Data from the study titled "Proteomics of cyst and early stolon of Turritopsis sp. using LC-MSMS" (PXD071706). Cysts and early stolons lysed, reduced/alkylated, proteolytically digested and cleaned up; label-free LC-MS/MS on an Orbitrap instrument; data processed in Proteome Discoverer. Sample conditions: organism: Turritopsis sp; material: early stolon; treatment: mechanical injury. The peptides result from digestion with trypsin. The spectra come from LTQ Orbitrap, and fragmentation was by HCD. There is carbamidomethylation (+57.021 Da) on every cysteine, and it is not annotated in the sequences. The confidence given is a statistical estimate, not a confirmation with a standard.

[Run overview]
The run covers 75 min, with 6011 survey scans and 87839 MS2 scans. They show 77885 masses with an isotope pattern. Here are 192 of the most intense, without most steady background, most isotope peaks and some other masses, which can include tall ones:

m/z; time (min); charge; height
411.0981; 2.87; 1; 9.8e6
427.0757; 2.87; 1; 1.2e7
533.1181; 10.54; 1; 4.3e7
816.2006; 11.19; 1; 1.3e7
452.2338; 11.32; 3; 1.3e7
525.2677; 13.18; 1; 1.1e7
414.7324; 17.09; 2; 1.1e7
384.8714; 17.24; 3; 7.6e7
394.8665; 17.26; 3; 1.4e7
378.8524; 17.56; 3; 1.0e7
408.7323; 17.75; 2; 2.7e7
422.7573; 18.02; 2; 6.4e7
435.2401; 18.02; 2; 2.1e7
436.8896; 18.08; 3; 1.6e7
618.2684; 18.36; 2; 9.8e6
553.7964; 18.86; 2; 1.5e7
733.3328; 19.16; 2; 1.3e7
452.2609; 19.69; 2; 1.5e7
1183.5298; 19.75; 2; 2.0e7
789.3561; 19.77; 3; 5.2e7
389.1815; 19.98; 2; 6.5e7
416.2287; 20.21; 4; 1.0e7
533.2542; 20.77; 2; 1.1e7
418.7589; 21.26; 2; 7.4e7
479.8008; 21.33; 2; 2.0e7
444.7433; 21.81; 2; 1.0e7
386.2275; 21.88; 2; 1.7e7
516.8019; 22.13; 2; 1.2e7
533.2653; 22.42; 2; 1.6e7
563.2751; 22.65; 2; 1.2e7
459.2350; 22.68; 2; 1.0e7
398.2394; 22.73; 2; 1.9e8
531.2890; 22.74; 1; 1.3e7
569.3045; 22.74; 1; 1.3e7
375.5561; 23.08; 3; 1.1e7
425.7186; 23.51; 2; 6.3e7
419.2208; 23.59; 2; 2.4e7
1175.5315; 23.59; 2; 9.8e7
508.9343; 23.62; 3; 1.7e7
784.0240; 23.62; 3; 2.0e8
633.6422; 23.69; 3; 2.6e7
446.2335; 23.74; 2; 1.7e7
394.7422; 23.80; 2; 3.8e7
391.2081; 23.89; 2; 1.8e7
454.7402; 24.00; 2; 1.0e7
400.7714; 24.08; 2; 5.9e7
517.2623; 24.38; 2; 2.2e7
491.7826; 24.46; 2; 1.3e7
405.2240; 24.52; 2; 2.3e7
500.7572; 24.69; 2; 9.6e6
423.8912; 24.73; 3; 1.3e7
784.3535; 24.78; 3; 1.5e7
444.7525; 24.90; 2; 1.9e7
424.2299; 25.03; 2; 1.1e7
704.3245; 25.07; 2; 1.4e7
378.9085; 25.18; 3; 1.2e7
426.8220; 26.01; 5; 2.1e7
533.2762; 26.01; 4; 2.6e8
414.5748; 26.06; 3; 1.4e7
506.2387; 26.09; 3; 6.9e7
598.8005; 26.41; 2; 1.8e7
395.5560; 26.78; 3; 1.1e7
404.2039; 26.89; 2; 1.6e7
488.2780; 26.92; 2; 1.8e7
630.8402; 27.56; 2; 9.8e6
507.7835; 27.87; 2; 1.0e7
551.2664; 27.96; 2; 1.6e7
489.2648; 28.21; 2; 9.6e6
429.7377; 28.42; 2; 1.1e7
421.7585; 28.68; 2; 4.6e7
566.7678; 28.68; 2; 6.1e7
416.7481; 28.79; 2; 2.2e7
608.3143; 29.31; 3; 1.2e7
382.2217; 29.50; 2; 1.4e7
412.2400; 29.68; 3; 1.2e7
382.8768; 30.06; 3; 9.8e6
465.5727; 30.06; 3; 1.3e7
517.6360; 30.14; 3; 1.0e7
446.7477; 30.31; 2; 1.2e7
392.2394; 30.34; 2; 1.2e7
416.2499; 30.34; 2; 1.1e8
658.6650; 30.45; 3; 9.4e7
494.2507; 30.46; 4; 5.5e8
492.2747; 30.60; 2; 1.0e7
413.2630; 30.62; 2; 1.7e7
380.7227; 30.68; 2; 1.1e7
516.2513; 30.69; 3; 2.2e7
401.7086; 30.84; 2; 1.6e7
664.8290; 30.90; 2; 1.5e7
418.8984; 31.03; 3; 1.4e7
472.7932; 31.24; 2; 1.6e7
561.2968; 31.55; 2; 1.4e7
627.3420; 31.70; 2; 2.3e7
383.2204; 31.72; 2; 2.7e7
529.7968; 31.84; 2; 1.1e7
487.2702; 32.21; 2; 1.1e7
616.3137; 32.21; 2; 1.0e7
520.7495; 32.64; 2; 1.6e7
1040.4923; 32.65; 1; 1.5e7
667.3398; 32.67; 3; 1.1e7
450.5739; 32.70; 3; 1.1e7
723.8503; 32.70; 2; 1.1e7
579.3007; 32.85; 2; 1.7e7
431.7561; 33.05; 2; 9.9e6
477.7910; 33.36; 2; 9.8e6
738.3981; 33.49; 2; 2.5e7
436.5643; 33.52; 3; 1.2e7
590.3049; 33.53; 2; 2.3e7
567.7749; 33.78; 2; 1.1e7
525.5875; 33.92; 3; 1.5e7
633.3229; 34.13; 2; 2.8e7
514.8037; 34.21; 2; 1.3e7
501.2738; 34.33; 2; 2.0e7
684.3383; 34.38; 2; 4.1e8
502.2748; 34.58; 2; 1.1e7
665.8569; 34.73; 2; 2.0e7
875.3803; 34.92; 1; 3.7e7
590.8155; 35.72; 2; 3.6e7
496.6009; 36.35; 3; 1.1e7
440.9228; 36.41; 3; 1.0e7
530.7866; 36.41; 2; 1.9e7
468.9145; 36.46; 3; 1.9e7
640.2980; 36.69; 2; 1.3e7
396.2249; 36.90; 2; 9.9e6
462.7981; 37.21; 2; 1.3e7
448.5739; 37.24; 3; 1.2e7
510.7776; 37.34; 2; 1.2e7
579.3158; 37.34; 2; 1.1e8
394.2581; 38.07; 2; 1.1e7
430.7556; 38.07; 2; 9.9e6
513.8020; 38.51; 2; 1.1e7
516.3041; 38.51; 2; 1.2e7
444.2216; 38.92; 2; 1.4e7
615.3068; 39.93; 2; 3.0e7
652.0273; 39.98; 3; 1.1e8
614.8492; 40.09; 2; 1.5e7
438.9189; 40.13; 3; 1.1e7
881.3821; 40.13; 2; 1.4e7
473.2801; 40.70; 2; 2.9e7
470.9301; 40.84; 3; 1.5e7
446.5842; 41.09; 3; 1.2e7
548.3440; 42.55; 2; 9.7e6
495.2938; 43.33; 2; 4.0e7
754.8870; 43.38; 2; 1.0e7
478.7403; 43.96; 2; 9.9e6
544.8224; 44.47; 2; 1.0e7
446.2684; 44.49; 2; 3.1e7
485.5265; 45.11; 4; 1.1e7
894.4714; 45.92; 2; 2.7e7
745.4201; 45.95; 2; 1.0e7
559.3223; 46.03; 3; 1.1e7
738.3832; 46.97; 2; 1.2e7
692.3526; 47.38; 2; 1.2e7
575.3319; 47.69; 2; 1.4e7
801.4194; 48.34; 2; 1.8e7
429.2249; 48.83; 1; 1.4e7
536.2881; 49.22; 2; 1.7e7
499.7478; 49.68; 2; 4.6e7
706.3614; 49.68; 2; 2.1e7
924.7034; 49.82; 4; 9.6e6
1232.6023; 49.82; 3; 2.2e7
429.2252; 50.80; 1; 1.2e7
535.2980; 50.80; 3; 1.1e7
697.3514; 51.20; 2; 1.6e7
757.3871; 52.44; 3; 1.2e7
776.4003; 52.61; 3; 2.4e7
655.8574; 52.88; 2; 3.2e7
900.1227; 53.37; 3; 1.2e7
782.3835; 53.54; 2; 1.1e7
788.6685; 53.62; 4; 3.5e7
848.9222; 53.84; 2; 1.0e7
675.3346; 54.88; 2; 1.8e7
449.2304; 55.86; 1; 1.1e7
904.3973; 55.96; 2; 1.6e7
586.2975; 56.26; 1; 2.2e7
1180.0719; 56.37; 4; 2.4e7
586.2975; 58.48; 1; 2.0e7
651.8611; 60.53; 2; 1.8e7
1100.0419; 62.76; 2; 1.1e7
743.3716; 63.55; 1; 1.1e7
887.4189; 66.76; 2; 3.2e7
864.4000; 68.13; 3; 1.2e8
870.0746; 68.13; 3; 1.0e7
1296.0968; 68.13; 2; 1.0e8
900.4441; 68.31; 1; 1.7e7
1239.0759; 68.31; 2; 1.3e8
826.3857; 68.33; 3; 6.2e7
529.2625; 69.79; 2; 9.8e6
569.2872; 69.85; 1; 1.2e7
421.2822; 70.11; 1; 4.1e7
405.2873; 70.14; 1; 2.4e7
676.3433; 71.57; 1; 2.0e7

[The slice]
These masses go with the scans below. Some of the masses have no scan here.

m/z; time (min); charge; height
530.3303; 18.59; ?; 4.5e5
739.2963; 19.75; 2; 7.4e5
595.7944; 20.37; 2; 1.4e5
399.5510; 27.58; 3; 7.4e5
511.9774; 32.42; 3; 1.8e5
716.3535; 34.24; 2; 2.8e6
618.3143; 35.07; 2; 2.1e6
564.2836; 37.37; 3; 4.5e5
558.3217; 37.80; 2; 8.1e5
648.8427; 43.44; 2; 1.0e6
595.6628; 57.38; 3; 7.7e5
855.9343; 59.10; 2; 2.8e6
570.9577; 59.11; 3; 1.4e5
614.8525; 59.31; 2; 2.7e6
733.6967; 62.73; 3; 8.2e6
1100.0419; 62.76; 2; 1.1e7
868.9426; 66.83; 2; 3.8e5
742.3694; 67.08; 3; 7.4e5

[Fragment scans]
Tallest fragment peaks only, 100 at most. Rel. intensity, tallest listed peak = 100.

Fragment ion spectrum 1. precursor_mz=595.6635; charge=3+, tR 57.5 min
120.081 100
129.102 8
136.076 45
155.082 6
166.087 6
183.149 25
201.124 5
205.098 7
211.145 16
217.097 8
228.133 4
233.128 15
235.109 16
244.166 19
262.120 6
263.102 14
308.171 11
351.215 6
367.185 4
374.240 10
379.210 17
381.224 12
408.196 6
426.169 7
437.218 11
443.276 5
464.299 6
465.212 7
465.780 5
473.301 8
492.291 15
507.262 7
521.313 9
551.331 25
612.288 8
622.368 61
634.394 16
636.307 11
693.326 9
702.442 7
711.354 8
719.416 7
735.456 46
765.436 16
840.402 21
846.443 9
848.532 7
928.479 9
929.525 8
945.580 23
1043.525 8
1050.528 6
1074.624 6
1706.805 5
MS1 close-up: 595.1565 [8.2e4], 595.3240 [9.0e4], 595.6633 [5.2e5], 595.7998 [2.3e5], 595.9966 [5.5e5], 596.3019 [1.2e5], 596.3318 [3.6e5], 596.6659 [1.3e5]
Ion assignments:
immonium F	120.08
y6	622.37
y7	735.46
immonium Y	136.08
int PL-CO	183.15
y5	551.33
y9	945.58
b7	840.40
y2	244.17
int AGLH	379.21
int PL	211.15
y3	381.22
a4	437.22
int GLH	308.17
int PYFVE	636.31
b6-H2O	693.33
b6	711.35
y1-H2O	129.10
y9++	473.30
b5	612.29
int PYFV	507.26
y8	848.53
b2	205.10
b4	465.21
b9	1050.53
y10	1074.62
int PYF	408.20
int GP	155.08
Candidates, best first:
1. FGPYFVEPLIAGLHPK (99%)

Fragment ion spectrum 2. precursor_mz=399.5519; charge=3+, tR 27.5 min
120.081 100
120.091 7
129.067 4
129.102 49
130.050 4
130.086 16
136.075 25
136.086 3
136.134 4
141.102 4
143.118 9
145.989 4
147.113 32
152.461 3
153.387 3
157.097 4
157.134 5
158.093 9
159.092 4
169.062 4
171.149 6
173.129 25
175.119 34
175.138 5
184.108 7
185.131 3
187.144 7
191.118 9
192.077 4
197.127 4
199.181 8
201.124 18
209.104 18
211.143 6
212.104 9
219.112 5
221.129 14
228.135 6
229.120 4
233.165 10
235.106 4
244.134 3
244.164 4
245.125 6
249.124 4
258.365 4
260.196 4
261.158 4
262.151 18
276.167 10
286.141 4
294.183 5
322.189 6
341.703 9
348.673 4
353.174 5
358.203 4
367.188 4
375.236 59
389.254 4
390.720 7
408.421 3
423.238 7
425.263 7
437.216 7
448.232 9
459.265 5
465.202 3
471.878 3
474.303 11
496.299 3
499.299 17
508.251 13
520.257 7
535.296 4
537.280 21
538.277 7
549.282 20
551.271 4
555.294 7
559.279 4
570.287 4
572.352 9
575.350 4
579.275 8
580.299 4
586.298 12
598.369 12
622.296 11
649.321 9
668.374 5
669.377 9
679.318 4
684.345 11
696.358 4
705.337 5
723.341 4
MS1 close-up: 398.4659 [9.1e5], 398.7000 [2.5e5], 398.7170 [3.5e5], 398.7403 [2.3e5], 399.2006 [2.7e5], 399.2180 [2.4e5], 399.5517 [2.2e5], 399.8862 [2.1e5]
Ion assignments:
y3	375.24
y1	175.12
b2	209.10
y2	262.15
b5	508.25
b6	622.30
y4	474.30
y1-NH3	158.09
b4	437.22
b3	322.19
y2-NH3	245.13
b4++	219.11
b7-H2O++	353.17
b7-H2O	705.34
b7	723.34
y5	575.35
y3-NH3	358.20
Candidates, best first:
1. AHLDANTVLSR (99%)

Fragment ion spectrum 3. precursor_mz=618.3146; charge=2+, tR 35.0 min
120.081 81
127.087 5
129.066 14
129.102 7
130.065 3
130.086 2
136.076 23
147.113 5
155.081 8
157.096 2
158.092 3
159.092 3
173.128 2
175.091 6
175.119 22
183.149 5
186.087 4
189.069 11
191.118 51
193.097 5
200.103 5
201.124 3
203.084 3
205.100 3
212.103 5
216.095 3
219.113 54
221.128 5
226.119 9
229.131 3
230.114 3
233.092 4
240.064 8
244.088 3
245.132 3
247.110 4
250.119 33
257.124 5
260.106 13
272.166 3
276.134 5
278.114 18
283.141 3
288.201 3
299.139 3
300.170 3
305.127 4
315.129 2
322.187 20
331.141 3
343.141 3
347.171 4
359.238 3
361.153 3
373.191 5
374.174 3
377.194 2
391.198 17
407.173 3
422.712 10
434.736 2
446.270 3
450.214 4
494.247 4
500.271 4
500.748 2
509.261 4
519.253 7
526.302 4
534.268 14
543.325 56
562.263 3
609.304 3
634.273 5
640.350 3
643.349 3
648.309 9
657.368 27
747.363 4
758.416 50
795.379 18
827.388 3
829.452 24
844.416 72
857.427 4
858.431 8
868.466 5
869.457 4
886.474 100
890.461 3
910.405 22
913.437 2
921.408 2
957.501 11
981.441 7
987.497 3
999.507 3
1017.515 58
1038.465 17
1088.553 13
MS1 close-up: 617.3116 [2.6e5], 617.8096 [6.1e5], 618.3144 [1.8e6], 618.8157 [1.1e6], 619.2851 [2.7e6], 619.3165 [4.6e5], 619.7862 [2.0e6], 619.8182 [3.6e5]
Ion assignments:
y9	886.47
immonium F	120.08
y10	1017.52
y5	543.33
b2	219.11
a2	191.12
y7	758.42
y6	657.37
y8	829.45
y1	175.12
int GA	129.07
y11	1088.55
int AMG	260.11
int MG	189.07
int AM-CO	175.09
y9-H2O	868.47
int NP	212.10
y5-NH3	526.30
y10++	509.26
int AMGA	331.14
y2	288.20
y4	446.27
y10-H2O	999.51
b4	407.17
int MGAT	361.15
y1-NH3	158.09
int AM	203.08
parent-H2O++	609.30
y3	359.24
int GAT	230.11
y9-H2O++	434.74
y10-NH3++	500.75
Candidates, best first:
1. FAMGATNPSALR (99%)

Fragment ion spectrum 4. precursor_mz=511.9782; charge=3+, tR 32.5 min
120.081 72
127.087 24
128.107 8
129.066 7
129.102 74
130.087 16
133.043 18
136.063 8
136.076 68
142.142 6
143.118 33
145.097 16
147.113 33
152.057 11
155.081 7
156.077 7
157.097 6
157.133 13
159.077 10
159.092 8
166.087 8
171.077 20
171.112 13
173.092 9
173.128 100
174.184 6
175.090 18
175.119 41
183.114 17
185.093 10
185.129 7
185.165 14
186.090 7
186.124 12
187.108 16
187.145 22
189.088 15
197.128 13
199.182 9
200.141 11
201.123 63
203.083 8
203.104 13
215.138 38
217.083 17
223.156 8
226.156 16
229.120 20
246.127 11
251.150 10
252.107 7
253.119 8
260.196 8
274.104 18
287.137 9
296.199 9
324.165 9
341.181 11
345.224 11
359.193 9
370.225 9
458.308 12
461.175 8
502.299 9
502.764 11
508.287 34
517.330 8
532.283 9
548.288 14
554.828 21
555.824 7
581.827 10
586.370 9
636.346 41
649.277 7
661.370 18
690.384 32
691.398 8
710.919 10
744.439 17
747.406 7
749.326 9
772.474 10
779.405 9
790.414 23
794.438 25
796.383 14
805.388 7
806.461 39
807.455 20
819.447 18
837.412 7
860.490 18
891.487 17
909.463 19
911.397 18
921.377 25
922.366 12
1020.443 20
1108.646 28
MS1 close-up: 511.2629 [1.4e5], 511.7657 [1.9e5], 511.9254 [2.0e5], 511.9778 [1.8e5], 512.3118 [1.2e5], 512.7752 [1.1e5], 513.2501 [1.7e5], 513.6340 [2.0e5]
Ion assignments:
a2	173.13
b2	201.12
y1	175.12
y11	1108.65
y11++	554.83
b9-NH3	860.49
y7	744.44
b2-H2O	183.11
y4	458.31
y3	345.22
b8-H2O	772.47
y14++	710.92
y5	586.37
int SAQ	287.14
Candidates, best first:
1. ISPKPGPISAQIAVR (99%)

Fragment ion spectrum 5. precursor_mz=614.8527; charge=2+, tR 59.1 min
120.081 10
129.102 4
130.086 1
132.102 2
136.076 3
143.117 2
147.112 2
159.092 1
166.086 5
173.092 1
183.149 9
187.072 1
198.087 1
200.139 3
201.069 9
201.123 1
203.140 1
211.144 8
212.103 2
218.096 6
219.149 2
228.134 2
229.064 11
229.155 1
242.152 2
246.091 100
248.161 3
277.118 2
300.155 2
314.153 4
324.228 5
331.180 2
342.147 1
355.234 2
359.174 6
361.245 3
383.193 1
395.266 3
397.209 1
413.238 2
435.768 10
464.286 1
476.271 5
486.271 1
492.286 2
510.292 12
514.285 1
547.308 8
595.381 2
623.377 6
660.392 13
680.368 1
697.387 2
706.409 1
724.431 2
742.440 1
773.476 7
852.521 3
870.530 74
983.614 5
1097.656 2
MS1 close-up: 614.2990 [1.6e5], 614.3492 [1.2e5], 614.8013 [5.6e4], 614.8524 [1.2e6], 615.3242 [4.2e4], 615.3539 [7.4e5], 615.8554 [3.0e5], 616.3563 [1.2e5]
Ion assignments:
b2	246.09
y8	870.53
y6	660.39
int PLIDA	510.29
b2-NH3	229.06
y8++	435.77
int IP-CO	183.15
y5	547.31
int IP	211.14
y7	773.48
b3	359.17
a2	218.10
y9	983.61
int IPL	324.23
y1-H2O	129.10
y3	361.25
y8-H2O	852.52
int NI-CO	200.14
int NI	228.13
y1	147.11
a3	331.18
int IDA	300.16
y10	1097.66
int LIDA	413.24
int DA	187.07
int AT	173.09
b3-NH3	342.15
y1-NH3	130.09
Candidates, best first:
1. MNIPLIDATLK (98%)

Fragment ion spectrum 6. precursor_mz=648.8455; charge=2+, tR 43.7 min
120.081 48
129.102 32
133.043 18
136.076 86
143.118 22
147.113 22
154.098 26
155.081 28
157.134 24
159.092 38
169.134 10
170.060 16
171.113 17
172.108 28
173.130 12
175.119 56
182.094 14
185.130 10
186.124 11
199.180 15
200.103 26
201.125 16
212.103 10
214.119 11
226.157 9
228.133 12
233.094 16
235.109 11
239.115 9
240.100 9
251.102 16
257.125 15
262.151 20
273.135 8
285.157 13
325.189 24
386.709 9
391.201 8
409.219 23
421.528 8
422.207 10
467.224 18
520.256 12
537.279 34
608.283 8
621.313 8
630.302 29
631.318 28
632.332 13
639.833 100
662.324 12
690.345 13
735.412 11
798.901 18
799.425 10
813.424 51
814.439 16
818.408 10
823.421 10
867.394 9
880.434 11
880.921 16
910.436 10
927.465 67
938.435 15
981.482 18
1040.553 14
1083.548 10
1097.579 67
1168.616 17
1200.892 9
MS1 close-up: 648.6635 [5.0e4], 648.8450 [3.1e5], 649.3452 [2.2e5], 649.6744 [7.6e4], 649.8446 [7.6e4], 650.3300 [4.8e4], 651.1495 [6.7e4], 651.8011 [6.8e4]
Ion assignments:
parent-H2O++	639.83
immonium Y	136.08
y7	927.47
y9	1097.58
y1	175.12
y6	813.42
immonium F	120.08
y4	537.28
a2	172.11
b2	200.10
y3	409.22
int GL-CO	143.12
y2	262.15
b5-NH3	467.22
y10	1168.62
int GL	171.11
b3	257.13
y8	1040.55
b2-H2O	182.09
int GLN	285.16
int LN	228.13
y4-NH3	520.26
int FS	235.11
y7-NH3	910.44
b3-NH3	240.10
b3-H2O	239.12
int LNY	391.20
Candidates, best first:
1. QAGLNYLQFSR (90%)

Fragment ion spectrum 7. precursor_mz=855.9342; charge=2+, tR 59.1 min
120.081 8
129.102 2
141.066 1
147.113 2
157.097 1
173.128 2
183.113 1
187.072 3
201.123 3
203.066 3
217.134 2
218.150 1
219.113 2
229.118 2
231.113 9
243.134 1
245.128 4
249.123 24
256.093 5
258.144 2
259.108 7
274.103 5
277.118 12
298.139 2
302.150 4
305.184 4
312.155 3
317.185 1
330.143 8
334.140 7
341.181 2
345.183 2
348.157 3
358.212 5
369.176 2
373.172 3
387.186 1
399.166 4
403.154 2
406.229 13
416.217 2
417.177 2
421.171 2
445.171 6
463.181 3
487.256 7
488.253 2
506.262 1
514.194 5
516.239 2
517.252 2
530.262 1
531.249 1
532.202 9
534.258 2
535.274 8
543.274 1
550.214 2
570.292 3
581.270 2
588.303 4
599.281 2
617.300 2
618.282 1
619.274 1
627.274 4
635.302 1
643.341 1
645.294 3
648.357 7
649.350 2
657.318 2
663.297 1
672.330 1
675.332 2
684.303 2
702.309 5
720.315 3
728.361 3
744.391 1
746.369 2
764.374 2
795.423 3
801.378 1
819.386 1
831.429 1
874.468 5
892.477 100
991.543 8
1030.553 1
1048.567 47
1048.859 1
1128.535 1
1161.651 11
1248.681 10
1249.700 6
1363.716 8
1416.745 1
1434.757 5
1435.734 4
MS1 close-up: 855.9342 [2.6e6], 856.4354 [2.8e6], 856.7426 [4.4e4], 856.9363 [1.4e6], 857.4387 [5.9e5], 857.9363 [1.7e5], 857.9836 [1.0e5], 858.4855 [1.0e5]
Ion assignments:
y8	892.48
y10	1048.57
a2	249.12
y4	406.23
b2	277.12
y11	1161.65
y12	1248.68
b5-H2O	532.20
y5	535.27
immonium F	120.08
y9	991.54
b3-H2O	330.14
y13	1363.72
int PFLE	487.26
b2-H2O	259.11
y6	648.36
int FAD	334.14
b4-H2O	445.17
y14	1434.76
y8-H2O	874.47
int PFL	358.21
b7-H2O	702.31
int ADS	274.10
int ADS-H2O	256.09
int PFLET	588.30
int PF	245.13
y3	305.18
int AD	187.07
y7	795.42
b4	463.18
int DSLG	373.17
b6-H2O	645.29
b7	720.32
y2-NH3	201.12
b3	348.16
int DS	203.07
b5	550.21
int PFLETS	675.33
y1	147.11
y1-H2O	129.10
int SLG	258.14
int FA	219.11
int PF-CO	217.13
int FADS	421.17
a6	635.30
y10-H2O	1030.55
b6	663.30
int ADSL	387.19
int LE	243.13
y14-H2O	1416.75
int GV	157.10
b8	819.39
b8-H2O	801.38
y2	218.15
Candidates, best first:
1. EFADSLGVPFLETSAK (99%)

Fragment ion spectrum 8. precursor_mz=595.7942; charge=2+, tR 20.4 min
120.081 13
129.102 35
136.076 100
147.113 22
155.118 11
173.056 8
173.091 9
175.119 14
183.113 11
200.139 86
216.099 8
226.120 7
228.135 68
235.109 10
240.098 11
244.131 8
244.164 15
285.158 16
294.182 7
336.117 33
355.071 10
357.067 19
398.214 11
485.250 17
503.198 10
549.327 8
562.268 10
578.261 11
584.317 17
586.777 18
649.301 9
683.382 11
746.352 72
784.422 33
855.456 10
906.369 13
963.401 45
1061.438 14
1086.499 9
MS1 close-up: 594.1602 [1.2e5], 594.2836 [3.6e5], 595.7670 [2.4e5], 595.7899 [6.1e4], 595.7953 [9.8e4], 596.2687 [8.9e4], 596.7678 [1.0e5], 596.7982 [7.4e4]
Ion assignments:
immonium Y	136.08
y1-H2O	129.10
y7	784.42
b3	336.12
y1	147.11
parent-H2O++	586.78
y5	584.32
y4	485.25
y3	398.21
y6	683.38
y8	855.46
b2	173.06
y2-NH3	244.13
Candidates, best first:
1. GDYATVVSHNK (99%)

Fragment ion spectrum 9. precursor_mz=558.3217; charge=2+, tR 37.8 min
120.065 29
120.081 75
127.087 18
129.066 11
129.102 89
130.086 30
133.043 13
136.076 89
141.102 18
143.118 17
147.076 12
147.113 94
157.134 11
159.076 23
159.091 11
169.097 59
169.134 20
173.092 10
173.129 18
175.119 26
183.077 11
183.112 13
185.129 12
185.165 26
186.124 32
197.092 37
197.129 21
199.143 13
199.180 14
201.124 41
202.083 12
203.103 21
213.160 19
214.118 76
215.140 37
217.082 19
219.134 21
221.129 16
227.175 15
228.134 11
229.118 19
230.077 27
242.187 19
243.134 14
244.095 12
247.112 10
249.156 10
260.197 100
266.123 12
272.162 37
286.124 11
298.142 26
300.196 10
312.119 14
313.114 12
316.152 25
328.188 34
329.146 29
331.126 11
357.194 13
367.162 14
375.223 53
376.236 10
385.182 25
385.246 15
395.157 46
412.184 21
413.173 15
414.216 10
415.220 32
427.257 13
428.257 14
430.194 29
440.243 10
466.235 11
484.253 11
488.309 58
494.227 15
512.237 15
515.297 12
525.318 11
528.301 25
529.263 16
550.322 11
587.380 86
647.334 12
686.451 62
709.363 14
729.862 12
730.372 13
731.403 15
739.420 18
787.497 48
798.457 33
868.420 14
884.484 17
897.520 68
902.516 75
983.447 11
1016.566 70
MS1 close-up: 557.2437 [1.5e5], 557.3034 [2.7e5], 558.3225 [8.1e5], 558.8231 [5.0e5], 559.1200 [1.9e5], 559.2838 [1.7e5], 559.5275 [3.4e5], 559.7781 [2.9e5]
Ion assignments:
y2	260.20
y1	147.11
y1-H2O	129.10
y5	587.38
b2	214.12
y8	902.52
y9	1016.57
y6	686.45
y3	375.22
y7	787.50
b2-NH3	197.09
int IVD	328.19
a2	186.12
y1-NH3	130.09
b4	430.19
b3	329.15
int DTV-H2O	298.14
int DTV	316.15
b4-H2O	412.18
y2-H2O	242.19
b5	529.26
y7-H2O++	385.25
b4-NH3	413.17
b5-NH3	512.24
b3-NH3	312.12
int VIVD	427.26
int NDT-H2O	313.11
int NDT	331.13
Candidates, best first:
1. VNDTVIVDIK (98%)

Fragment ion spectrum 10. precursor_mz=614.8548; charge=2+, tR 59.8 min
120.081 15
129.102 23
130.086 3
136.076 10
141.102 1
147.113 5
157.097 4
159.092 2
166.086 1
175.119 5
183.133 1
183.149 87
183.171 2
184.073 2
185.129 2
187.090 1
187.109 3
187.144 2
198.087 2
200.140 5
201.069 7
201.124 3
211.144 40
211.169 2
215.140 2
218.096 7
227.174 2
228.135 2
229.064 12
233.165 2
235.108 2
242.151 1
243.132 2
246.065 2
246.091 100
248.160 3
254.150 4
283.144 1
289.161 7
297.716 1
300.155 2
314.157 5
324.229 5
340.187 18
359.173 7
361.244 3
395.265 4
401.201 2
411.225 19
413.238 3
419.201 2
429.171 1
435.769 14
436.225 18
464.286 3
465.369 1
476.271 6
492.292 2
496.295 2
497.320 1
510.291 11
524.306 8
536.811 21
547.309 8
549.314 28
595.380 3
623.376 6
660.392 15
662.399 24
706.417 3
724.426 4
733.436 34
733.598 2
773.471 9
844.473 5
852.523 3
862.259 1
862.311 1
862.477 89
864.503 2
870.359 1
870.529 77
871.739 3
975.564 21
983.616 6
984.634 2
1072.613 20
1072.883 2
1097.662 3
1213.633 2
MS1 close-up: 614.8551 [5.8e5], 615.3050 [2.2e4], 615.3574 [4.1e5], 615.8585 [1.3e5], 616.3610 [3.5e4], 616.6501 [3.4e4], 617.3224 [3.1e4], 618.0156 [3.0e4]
Same precursor as scan 5. The peaks in common include scan 5's y3, y5, y6, y7, y8, y8++, y9 and y10.
Ion assignments:
b2	246.09
y8	870.53
y1-H2O	129.10
y6	660.39
y8++	435.77
b2-NH3	229.06
int PLIDA	510.29
y7	773.47
y5	547.31
a2	218.10
b3	359.17
y9	983.62
int IPL	324.23
y1	147.11
y8-H2O	852.52
y1-NH3	130.09
y10	1097.66
y3	361.24
int LIDA	413.24
int IDAT	401.20
int IDA	300.16
Candidates, best first:
1. MNIPLIDATLK (98%)

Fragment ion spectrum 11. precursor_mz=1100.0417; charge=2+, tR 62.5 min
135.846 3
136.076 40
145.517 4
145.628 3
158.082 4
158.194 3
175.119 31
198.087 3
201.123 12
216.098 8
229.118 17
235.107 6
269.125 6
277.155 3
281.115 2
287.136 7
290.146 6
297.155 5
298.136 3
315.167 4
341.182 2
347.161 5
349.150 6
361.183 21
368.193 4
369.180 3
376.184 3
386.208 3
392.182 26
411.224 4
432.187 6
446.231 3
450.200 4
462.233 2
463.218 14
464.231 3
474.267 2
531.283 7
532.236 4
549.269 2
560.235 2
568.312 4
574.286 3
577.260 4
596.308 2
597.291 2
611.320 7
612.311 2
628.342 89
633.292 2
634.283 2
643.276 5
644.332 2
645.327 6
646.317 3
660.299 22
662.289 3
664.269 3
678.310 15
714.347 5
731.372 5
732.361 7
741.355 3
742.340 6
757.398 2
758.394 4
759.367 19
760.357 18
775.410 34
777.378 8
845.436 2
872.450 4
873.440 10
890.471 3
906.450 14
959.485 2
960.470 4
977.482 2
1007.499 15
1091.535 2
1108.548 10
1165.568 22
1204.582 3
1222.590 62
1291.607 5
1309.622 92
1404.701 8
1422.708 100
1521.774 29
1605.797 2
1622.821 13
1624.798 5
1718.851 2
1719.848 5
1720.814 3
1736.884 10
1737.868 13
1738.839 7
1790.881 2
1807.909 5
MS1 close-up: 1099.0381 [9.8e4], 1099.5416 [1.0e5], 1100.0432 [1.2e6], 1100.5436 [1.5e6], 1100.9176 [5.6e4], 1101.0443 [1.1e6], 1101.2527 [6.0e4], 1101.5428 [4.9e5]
Ion assignments:
y14	1422.71
y13	1309.62
y6	628.34
y12	1222.59
immonium Y	136.08
y7	775.41
y1	175.12
y15	1521.77
b3	392.18
y11	1165.57
b6-H2O	660.30
y3	361.18
b7-H2O	759.37
b7-NH3	760.36
b2	229.12
b6	678.31
y9	1007.50
b4	463.22
y8	906.45
y16	1622.82
a2	201.12
y10	1108.55
b8-NH3	873.44
int NT	216.10
b7	777.38
y14-H2O	1404.70
y6-NH3	611.32
int ANT	287.14
int YAN	349.15
int YA	235.11
int ANT-H2O	269.13
y2	290.15
y13-H2O	1291.61
y17-NH3	1719.85
int NTV-H2O	297.16
y18	1807.91
int NTV	315.17
b8-H2O	872.45
b9-NH3	960.47
b5	577.26
int YANT	450.20
y11-H2O++	574.29
y12-H2O	1204.58
int NT-H2O	198.09
int LY	277.16
y4	474.27
a5	549.27
y7-H2O	757.40
b9-H2O	959.49
int LYAN	462.23
b5-NH3	560.24
y18-NH3	1790.88
y16-NH3	1605.80
y17-H2O	1718.85
b11	1091.54
Candidates, best first:
1. DLYANTVLSGGTTMFPGIADR (99%)

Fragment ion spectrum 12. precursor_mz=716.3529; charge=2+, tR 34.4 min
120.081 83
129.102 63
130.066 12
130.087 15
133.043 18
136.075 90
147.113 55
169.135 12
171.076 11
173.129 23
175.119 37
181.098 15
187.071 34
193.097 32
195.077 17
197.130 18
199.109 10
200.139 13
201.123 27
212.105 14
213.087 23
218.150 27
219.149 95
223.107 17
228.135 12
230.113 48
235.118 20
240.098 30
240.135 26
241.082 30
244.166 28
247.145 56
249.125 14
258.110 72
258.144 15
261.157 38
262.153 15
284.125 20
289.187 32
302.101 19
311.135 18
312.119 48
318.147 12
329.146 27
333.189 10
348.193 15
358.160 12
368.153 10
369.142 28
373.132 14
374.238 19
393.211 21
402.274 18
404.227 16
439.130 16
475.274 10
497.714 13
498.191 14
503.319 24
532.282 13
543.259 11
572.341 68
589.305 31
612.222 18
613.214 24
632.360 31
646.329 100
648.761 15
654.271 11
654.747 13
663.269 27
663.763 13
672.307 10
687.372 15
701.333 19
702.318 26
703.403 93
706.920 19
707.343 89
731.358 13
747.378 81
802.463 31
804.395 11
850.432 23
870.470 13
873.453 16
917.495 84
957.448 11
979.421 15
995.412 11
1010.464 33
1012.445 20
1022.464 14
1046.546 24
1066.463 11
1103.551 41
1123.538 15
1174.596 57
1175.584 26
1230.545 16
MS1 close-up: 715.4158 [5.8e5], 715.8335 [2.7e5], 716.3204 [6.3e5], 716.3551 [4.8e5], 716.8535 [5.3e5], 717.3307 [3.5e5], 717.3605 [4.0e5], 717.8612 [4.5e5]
Ion assignments: none
Candidates, best first: none found

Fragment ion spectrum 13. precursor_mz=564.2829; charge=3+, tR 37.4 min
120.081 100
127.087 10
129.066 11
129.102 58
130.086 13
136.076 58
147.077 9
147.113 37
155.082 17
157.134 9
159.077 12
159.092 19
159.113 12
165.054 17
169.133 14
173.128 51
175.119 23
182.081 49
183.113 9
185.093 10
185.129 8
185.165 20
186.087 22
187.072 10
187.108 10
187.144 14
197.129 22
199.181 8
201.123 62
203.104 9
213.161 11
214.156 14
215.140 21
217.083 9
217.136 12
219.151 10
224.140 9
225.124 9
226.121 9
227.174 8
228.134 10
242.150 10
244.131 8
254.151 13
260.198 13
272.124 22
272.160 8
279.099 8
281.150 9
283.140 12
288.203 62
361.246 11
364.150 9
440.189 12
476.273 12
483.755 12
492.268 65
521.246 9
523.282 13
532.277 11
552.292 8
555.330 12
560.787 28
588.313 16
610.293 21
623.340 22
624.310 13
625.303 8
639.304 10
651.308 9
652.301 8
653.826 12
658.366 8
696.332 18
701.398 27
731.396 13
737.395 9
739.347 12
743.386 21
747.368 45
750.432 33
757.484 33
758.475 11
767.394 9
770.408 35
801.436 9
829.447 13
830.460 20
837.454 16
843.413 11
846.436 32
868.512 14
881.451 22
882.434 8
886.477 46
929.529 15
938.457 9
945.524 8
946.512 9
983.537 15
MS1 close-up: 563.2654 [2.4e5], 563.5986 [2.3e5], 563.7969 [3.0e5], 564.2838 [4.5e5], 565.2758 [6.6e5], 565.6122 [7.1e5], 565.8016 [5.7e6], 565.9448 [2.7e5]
Ion assignments:
y2	288.20
y6	750.43
y10++	560.79
y1	175.12
b3	272.12
b7-H2O	610.29
y7	837.45
y9-H2O++	523.28
y12++	653.83
y8++	483.76
y9++	532.28
a3	244.13
Candidates, best first:
1. GDVIADGPESPHDILR (90%)

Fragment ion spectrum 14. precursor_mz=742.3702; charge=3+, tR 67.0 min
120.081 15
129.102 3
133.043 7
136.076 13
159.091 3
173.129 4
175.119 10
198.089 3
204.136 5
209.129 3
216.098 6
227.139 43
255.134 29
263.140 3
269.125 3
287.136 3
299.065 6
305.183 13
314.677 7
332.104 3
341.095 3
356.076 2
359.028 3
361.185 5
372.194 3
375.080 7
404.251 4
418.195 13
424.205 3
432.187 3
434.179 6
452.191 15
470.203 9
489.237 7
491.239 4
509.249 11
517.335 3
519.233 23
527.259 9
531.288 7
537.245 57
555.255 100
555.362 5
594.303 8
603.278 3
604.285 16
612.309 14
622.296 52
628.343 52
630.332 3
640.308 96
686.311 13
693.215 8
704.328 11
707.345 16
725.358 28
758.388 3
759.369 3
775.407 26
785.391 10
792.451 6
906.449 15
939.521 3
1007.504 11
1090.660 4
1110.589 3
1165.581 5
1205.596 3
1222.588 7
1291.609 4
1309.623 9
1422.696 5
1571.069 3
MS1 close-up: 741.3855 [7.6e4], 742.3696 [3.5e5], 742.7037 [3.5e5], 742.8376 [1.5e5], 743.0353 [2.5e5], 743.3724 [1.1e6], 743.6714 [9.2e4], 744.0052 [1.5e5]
Compared with scan 11, this peptide measures about 26.02 Da heavier. Shared peaks include that scan's y6, y7, y8, y9, y11, y12, y13 and y14. Shifted by that mass: that scan's b2 to 255.13, b3 to 418.20, b4 to 489.24, b5 to 603.28, b6 to 704.33.
Ion assignments:
y6	628.34
a2	227.14
b2	255.13
y7	775.41
immonium F	120.08
y8	906.45
b3	418.20
immonium Y	136.08
b6-H2O	686.31
b6	704.33
y9	1007.50
y1	175.12
b7-H2O	785.39
y13	1309.62
y12	1222.59
b4	489.24
y6++	314.68
y5	531.29
int GGT	216.10
y14	1422.70
y11	1165.58
y3	361.19
y13-H2O	1291.61
int ANT-H2O	269.13
int ANT	287.14
b5	603.28
y7-NH3	758.39
int GGT-H2O	198.09
Candidates, best first:
1. (+26)-DLYANTVLSGGTTMFPGIADR (80%)
2. another sequence or form (20%)

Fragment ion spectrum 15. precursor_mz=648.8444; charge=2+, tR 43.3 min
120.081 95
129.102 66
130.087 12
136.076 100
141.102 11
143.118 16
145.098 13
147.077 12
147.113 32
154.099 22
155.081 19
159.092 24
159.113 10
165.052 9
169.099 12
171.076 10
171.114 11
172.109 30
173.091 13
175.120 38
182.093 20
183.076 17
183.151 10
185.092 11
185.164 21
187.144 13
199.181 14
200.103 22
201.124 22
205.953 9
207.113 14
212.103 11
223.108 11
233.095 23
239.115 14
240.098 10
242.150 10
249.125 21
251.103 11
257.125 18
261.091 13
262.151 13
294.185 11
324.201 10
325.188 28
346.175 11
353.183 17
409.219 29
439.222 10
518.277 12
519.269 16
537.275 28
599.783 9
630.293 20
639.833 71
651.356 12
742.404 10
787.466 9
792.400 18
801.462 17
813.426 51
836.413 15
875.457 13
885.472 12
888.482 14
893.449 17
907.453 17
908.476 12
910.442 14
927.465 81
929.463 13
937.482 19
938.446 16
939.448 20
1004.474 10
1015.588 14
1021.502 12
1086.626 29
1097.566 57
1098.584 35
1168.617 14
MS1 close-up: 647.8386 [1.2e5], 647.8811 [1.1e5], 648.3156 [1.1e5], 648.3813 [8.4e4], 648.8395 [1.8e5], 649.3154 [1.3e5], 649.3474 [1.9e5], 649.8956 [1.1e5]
The same precursor as scan 6 and at about the same time. Shared peaks include that scan's y1, y2, y3, y4, y6, y7, y9 and y10.
Ion assignments:
immonium Y	136.08
immonium F	120.08
y7	927.47
parent-H2O++	639.83
y9	1097.57
y6	813.43
y1	175.12
a2	172.11
y3	409.22
y4	537.28
b2	200.10
b2-H2O	182.09
b6-NH3	630.29
b3	257.13
b2-NH3	183.08
b4-NH3	353.18
int GL-CO	143.12
y4-H2O	519.27
b3-H2O	239.12
y7-NH3	910.44
y10	1168.62
y2	262.15
int GL	171.11
b3-NH3	240.10
int LQ	242.15
Candidates, best first:
1. QAGLNYLQFSR (99%)

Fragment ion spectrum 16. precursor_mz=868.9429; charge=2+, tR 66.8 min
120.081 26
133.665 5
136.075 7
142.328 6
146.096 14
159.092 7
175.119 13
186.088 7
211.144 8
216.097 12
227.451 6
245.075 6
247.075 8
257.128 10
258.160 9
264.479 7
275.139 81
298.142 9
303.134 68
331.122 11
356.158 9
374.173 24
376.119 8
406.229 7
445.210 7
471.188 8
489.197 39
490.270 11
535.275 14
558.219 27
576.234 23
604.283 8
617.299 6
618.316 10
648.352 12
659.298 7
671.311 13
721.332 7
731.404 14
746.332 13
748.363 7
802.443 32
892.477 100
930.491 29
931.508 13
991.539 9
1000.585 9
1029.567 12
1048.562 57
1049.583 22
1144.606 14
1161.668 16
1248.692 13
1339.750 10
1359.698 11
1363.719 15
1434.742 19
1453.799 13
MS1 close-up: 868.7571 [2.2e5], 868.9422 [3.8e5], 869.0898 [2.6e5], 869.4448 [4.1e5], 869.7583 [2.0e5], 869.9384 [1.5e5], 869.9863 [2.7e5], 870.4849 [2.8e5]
Compared with scan 7, the neutral mass is about 26.02 Da heavier. Shared peaks include scan 7's y6, y8, y9, y10, y11, y12, y13 and y14. Shifted by that mass: scan 7's b2 to 303.13, b3 to 374.17, b4 to 489.20, b5 to 576.23, b7 to 746.33.
Ion assignments:
y8	892.48
a2	275.14
b2	303.13
y10	1048.56
b4	489.20
b5-H2O	558.22
immonium F	120.08
b3	374.17
b5	576.23
y14	1434.74
y11	1161.67
y13	1363.72
y11-NH3	1144.61
y5	535.28
b6-H2O	671.31
b7	746.33
y12	1248.69
y6	648.35
y9	991.54
b3-H2O	356.16
b4-H2O	471.19
y4	406.23
Candidates, best first:
1. (+26)-EFADSLGVPFLETSAK (90%)

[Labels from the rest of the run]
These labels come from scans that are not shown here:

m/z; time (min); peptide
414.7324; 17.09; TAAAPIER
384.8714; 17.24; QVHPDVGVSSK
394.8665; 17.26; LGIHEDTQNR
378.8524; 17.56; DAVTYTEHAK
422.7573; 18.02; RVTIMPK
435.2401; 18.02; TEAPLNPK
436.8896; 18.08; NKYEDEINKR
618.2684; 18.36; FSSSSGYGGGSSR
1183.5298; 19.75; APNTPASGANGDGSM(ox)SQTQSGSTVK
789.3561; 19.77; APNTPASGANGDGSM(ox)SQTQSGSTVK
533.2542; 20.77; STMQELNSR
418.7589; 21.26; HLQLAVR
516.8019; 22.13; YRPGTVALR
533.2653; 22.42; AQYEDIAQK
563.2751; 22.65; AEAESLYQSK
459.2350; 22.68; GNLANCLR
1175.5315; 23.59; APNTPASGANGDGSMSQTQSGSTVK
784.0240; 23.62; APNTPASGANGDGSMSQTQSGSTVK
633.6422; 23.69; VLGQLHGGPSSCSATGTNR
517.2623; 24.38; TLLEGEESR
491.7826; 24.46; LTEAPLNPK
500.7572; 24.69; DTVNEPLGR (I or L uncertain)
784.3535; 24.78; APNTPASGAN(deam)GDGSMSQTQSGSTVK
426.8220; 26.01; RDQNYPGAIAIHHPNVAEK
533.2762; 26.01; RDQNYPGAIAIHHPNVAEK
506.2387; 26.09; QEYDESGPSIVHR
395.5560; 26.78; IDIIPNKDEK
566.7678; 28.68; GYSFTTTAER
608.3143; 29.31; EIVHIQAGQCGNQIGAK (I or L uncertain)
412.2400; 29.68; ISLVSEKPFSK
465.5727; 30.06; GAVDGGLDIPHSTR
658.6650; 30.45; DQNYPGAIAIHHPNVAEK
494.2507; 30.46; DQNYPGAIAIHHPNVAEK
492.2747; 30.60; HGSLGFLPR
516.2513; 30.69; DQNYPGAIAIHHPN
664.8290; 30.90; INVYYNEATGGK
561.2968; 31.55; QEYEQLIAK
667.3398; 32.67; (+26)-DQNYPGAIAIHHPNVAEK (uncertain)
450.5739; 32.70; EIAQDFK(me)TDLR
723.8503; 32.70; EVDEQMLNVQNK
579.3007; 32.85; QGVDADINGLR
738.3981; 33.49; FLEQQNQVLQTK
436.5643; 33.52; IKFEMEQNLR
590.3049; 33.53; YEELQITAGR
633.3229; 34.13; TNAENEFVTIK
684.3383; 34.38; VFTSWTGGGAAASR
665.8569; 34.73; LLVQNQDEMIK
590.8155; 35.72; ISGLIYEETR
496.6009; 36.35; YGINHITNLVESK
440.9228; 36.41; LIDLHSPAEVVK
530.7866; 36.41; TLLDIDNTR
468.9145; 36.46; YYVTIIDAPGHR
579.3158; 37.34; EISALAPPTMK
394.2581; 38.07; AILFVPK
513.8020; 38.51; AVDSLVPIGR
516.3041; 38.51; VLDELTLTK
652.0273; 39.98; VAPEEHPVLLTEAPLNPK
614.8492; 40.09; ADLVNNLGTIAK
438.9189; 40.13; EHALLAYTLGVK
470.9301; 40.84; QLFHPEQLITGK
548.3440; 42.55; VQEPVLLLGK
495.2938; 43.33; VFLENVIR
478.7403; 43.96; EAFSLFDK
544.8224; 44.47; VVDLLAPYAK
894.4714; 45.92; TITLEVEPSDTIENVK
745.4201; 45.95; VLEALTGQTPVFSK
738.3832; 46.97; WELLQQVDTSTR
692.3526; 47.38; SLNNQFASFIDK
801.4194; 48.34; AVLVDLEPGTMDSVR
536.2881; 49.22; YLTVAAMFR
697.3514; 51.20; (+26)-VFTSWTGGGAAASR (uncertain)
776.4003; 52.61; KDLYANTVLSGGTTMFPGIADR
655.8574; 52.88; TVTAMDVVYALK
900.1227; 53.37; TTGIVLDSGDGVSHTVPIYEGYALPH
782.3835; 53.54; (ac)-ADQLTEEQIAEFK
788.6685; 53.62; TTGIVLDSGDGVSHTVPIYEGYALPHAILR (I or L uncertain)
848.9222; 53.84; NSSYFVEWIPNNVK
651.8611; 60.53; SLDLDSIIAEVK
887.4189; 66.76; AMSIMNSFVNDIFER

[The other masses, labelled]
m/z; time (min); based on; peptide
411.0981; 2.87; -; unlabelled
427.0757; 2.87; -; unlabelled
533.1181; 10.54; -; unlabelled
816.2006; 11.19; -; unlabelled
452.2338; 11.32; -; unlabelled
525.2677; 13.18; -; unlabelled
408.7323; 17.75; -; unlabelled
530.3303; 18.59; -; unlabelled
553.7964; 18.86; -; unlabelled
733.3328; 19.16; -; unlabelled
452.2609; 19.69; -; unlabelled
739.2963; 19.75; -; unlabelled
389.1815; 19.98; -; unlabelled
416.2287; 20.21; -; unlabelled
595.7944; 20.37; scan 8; GDYATVVSHNK
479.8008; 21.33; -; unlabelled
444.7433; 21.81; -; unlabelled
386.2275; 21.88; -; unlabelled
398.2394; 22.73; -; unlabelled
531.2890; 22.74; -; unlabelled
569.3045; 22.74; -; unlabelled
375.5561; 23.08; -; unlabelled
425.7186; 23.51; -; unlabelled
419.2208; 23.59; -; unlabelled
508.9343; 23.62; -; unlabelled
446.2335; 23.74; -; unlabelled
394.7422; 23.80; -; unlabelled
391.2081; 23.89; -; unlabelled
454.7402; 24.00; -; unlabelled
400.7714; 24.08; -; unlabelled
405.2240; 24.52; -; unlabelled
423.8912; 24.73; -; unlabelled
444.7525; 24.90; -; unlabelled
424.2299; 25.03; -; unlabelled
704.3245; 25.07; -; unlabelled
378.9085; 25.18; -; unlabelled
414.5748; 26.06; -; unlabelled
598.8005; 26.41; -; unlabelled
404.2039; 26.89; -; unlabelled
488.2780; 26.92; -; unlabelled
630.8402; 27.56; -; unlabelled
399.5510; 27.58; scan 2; AHLDANTVLSR
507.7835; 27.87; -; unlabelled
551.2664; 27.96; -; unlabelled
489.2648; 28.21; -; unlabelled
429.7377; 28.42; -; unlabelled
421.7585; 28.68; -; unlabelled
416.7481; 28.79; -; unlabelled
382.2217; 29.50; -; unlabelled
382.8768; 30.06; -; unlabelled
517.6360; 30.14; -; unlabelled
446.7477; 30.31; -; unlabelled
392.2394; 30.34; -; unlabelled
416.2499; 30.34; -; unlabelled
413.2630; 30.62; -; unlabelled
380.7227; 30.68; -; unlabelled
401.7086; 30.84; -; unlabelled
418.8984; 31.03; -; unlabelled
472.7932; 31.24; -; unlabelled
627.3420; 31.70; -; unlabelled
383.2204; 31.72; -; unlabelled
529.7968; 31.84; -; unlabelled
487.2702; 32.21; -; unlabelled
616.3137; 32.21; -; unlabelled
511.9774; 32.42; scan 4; ISPKPGPISAQIAVR
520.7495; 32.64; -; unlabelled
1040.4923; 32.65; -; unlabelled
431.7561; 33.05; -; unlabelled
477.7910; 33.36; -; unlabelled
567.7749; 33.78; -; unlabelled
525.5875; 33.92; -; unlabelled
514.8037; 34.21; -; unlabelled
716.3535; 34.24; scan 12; unlabelled
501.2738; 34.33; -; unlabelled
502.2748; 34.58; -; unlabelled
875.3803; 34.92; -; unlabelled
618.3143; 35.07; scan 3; FAMGATNPSALR
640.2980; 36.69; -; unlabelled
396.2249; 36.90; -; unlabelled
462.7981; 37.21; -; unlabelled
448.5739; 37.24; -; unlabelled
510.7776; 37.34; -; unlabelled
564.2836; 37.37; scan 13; GDVIADGPESPHDILR
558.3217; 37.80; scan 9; VNDTVIVDIK
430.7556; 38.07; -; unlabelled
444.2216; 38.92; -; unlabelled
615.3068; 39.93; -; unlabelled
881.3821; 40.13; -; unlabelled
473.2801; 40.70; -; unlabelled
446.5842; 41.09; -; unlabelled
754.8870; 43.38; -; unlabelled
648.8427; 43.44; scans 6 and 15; QAGLNYLQFSR
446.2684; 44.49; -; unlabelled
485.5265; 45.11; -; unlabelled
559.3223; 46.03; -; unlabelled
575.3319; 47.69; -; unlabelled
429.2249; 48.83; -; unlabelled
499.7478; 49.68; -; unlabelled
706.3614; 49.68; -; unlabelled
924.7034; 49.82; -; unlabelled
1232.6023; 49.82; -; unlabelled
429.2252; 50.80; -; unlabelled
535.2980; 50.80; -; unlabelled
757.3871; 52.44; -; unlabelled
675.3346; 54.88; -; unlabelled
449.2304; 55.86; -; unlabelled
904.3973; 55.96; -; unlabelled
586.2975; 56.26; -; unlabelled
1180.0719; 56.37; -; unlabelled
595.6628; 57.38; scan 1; FGPYFVEPLIAGLHPK
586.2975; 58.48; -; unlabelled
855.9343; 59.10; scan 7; EFADSLGVPFLETSAK
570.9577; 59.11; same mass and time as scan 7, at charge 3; EFADSLGVPFLETSAK
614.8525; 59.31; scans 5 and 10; MNIPLIDATLK
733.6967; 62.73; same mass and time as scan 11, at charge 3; DLYANTVLSGGTTMFPGIADR
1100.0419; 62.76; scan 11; DLYANTVLSGGTTMFPGIADR
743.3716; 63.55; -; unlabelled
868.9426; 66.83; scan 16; (+26)-EFADSLGVPFLETSAK
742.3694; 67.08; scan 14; (+26)-DLYANTVLSGGTTMFPGIADR (uncertain)
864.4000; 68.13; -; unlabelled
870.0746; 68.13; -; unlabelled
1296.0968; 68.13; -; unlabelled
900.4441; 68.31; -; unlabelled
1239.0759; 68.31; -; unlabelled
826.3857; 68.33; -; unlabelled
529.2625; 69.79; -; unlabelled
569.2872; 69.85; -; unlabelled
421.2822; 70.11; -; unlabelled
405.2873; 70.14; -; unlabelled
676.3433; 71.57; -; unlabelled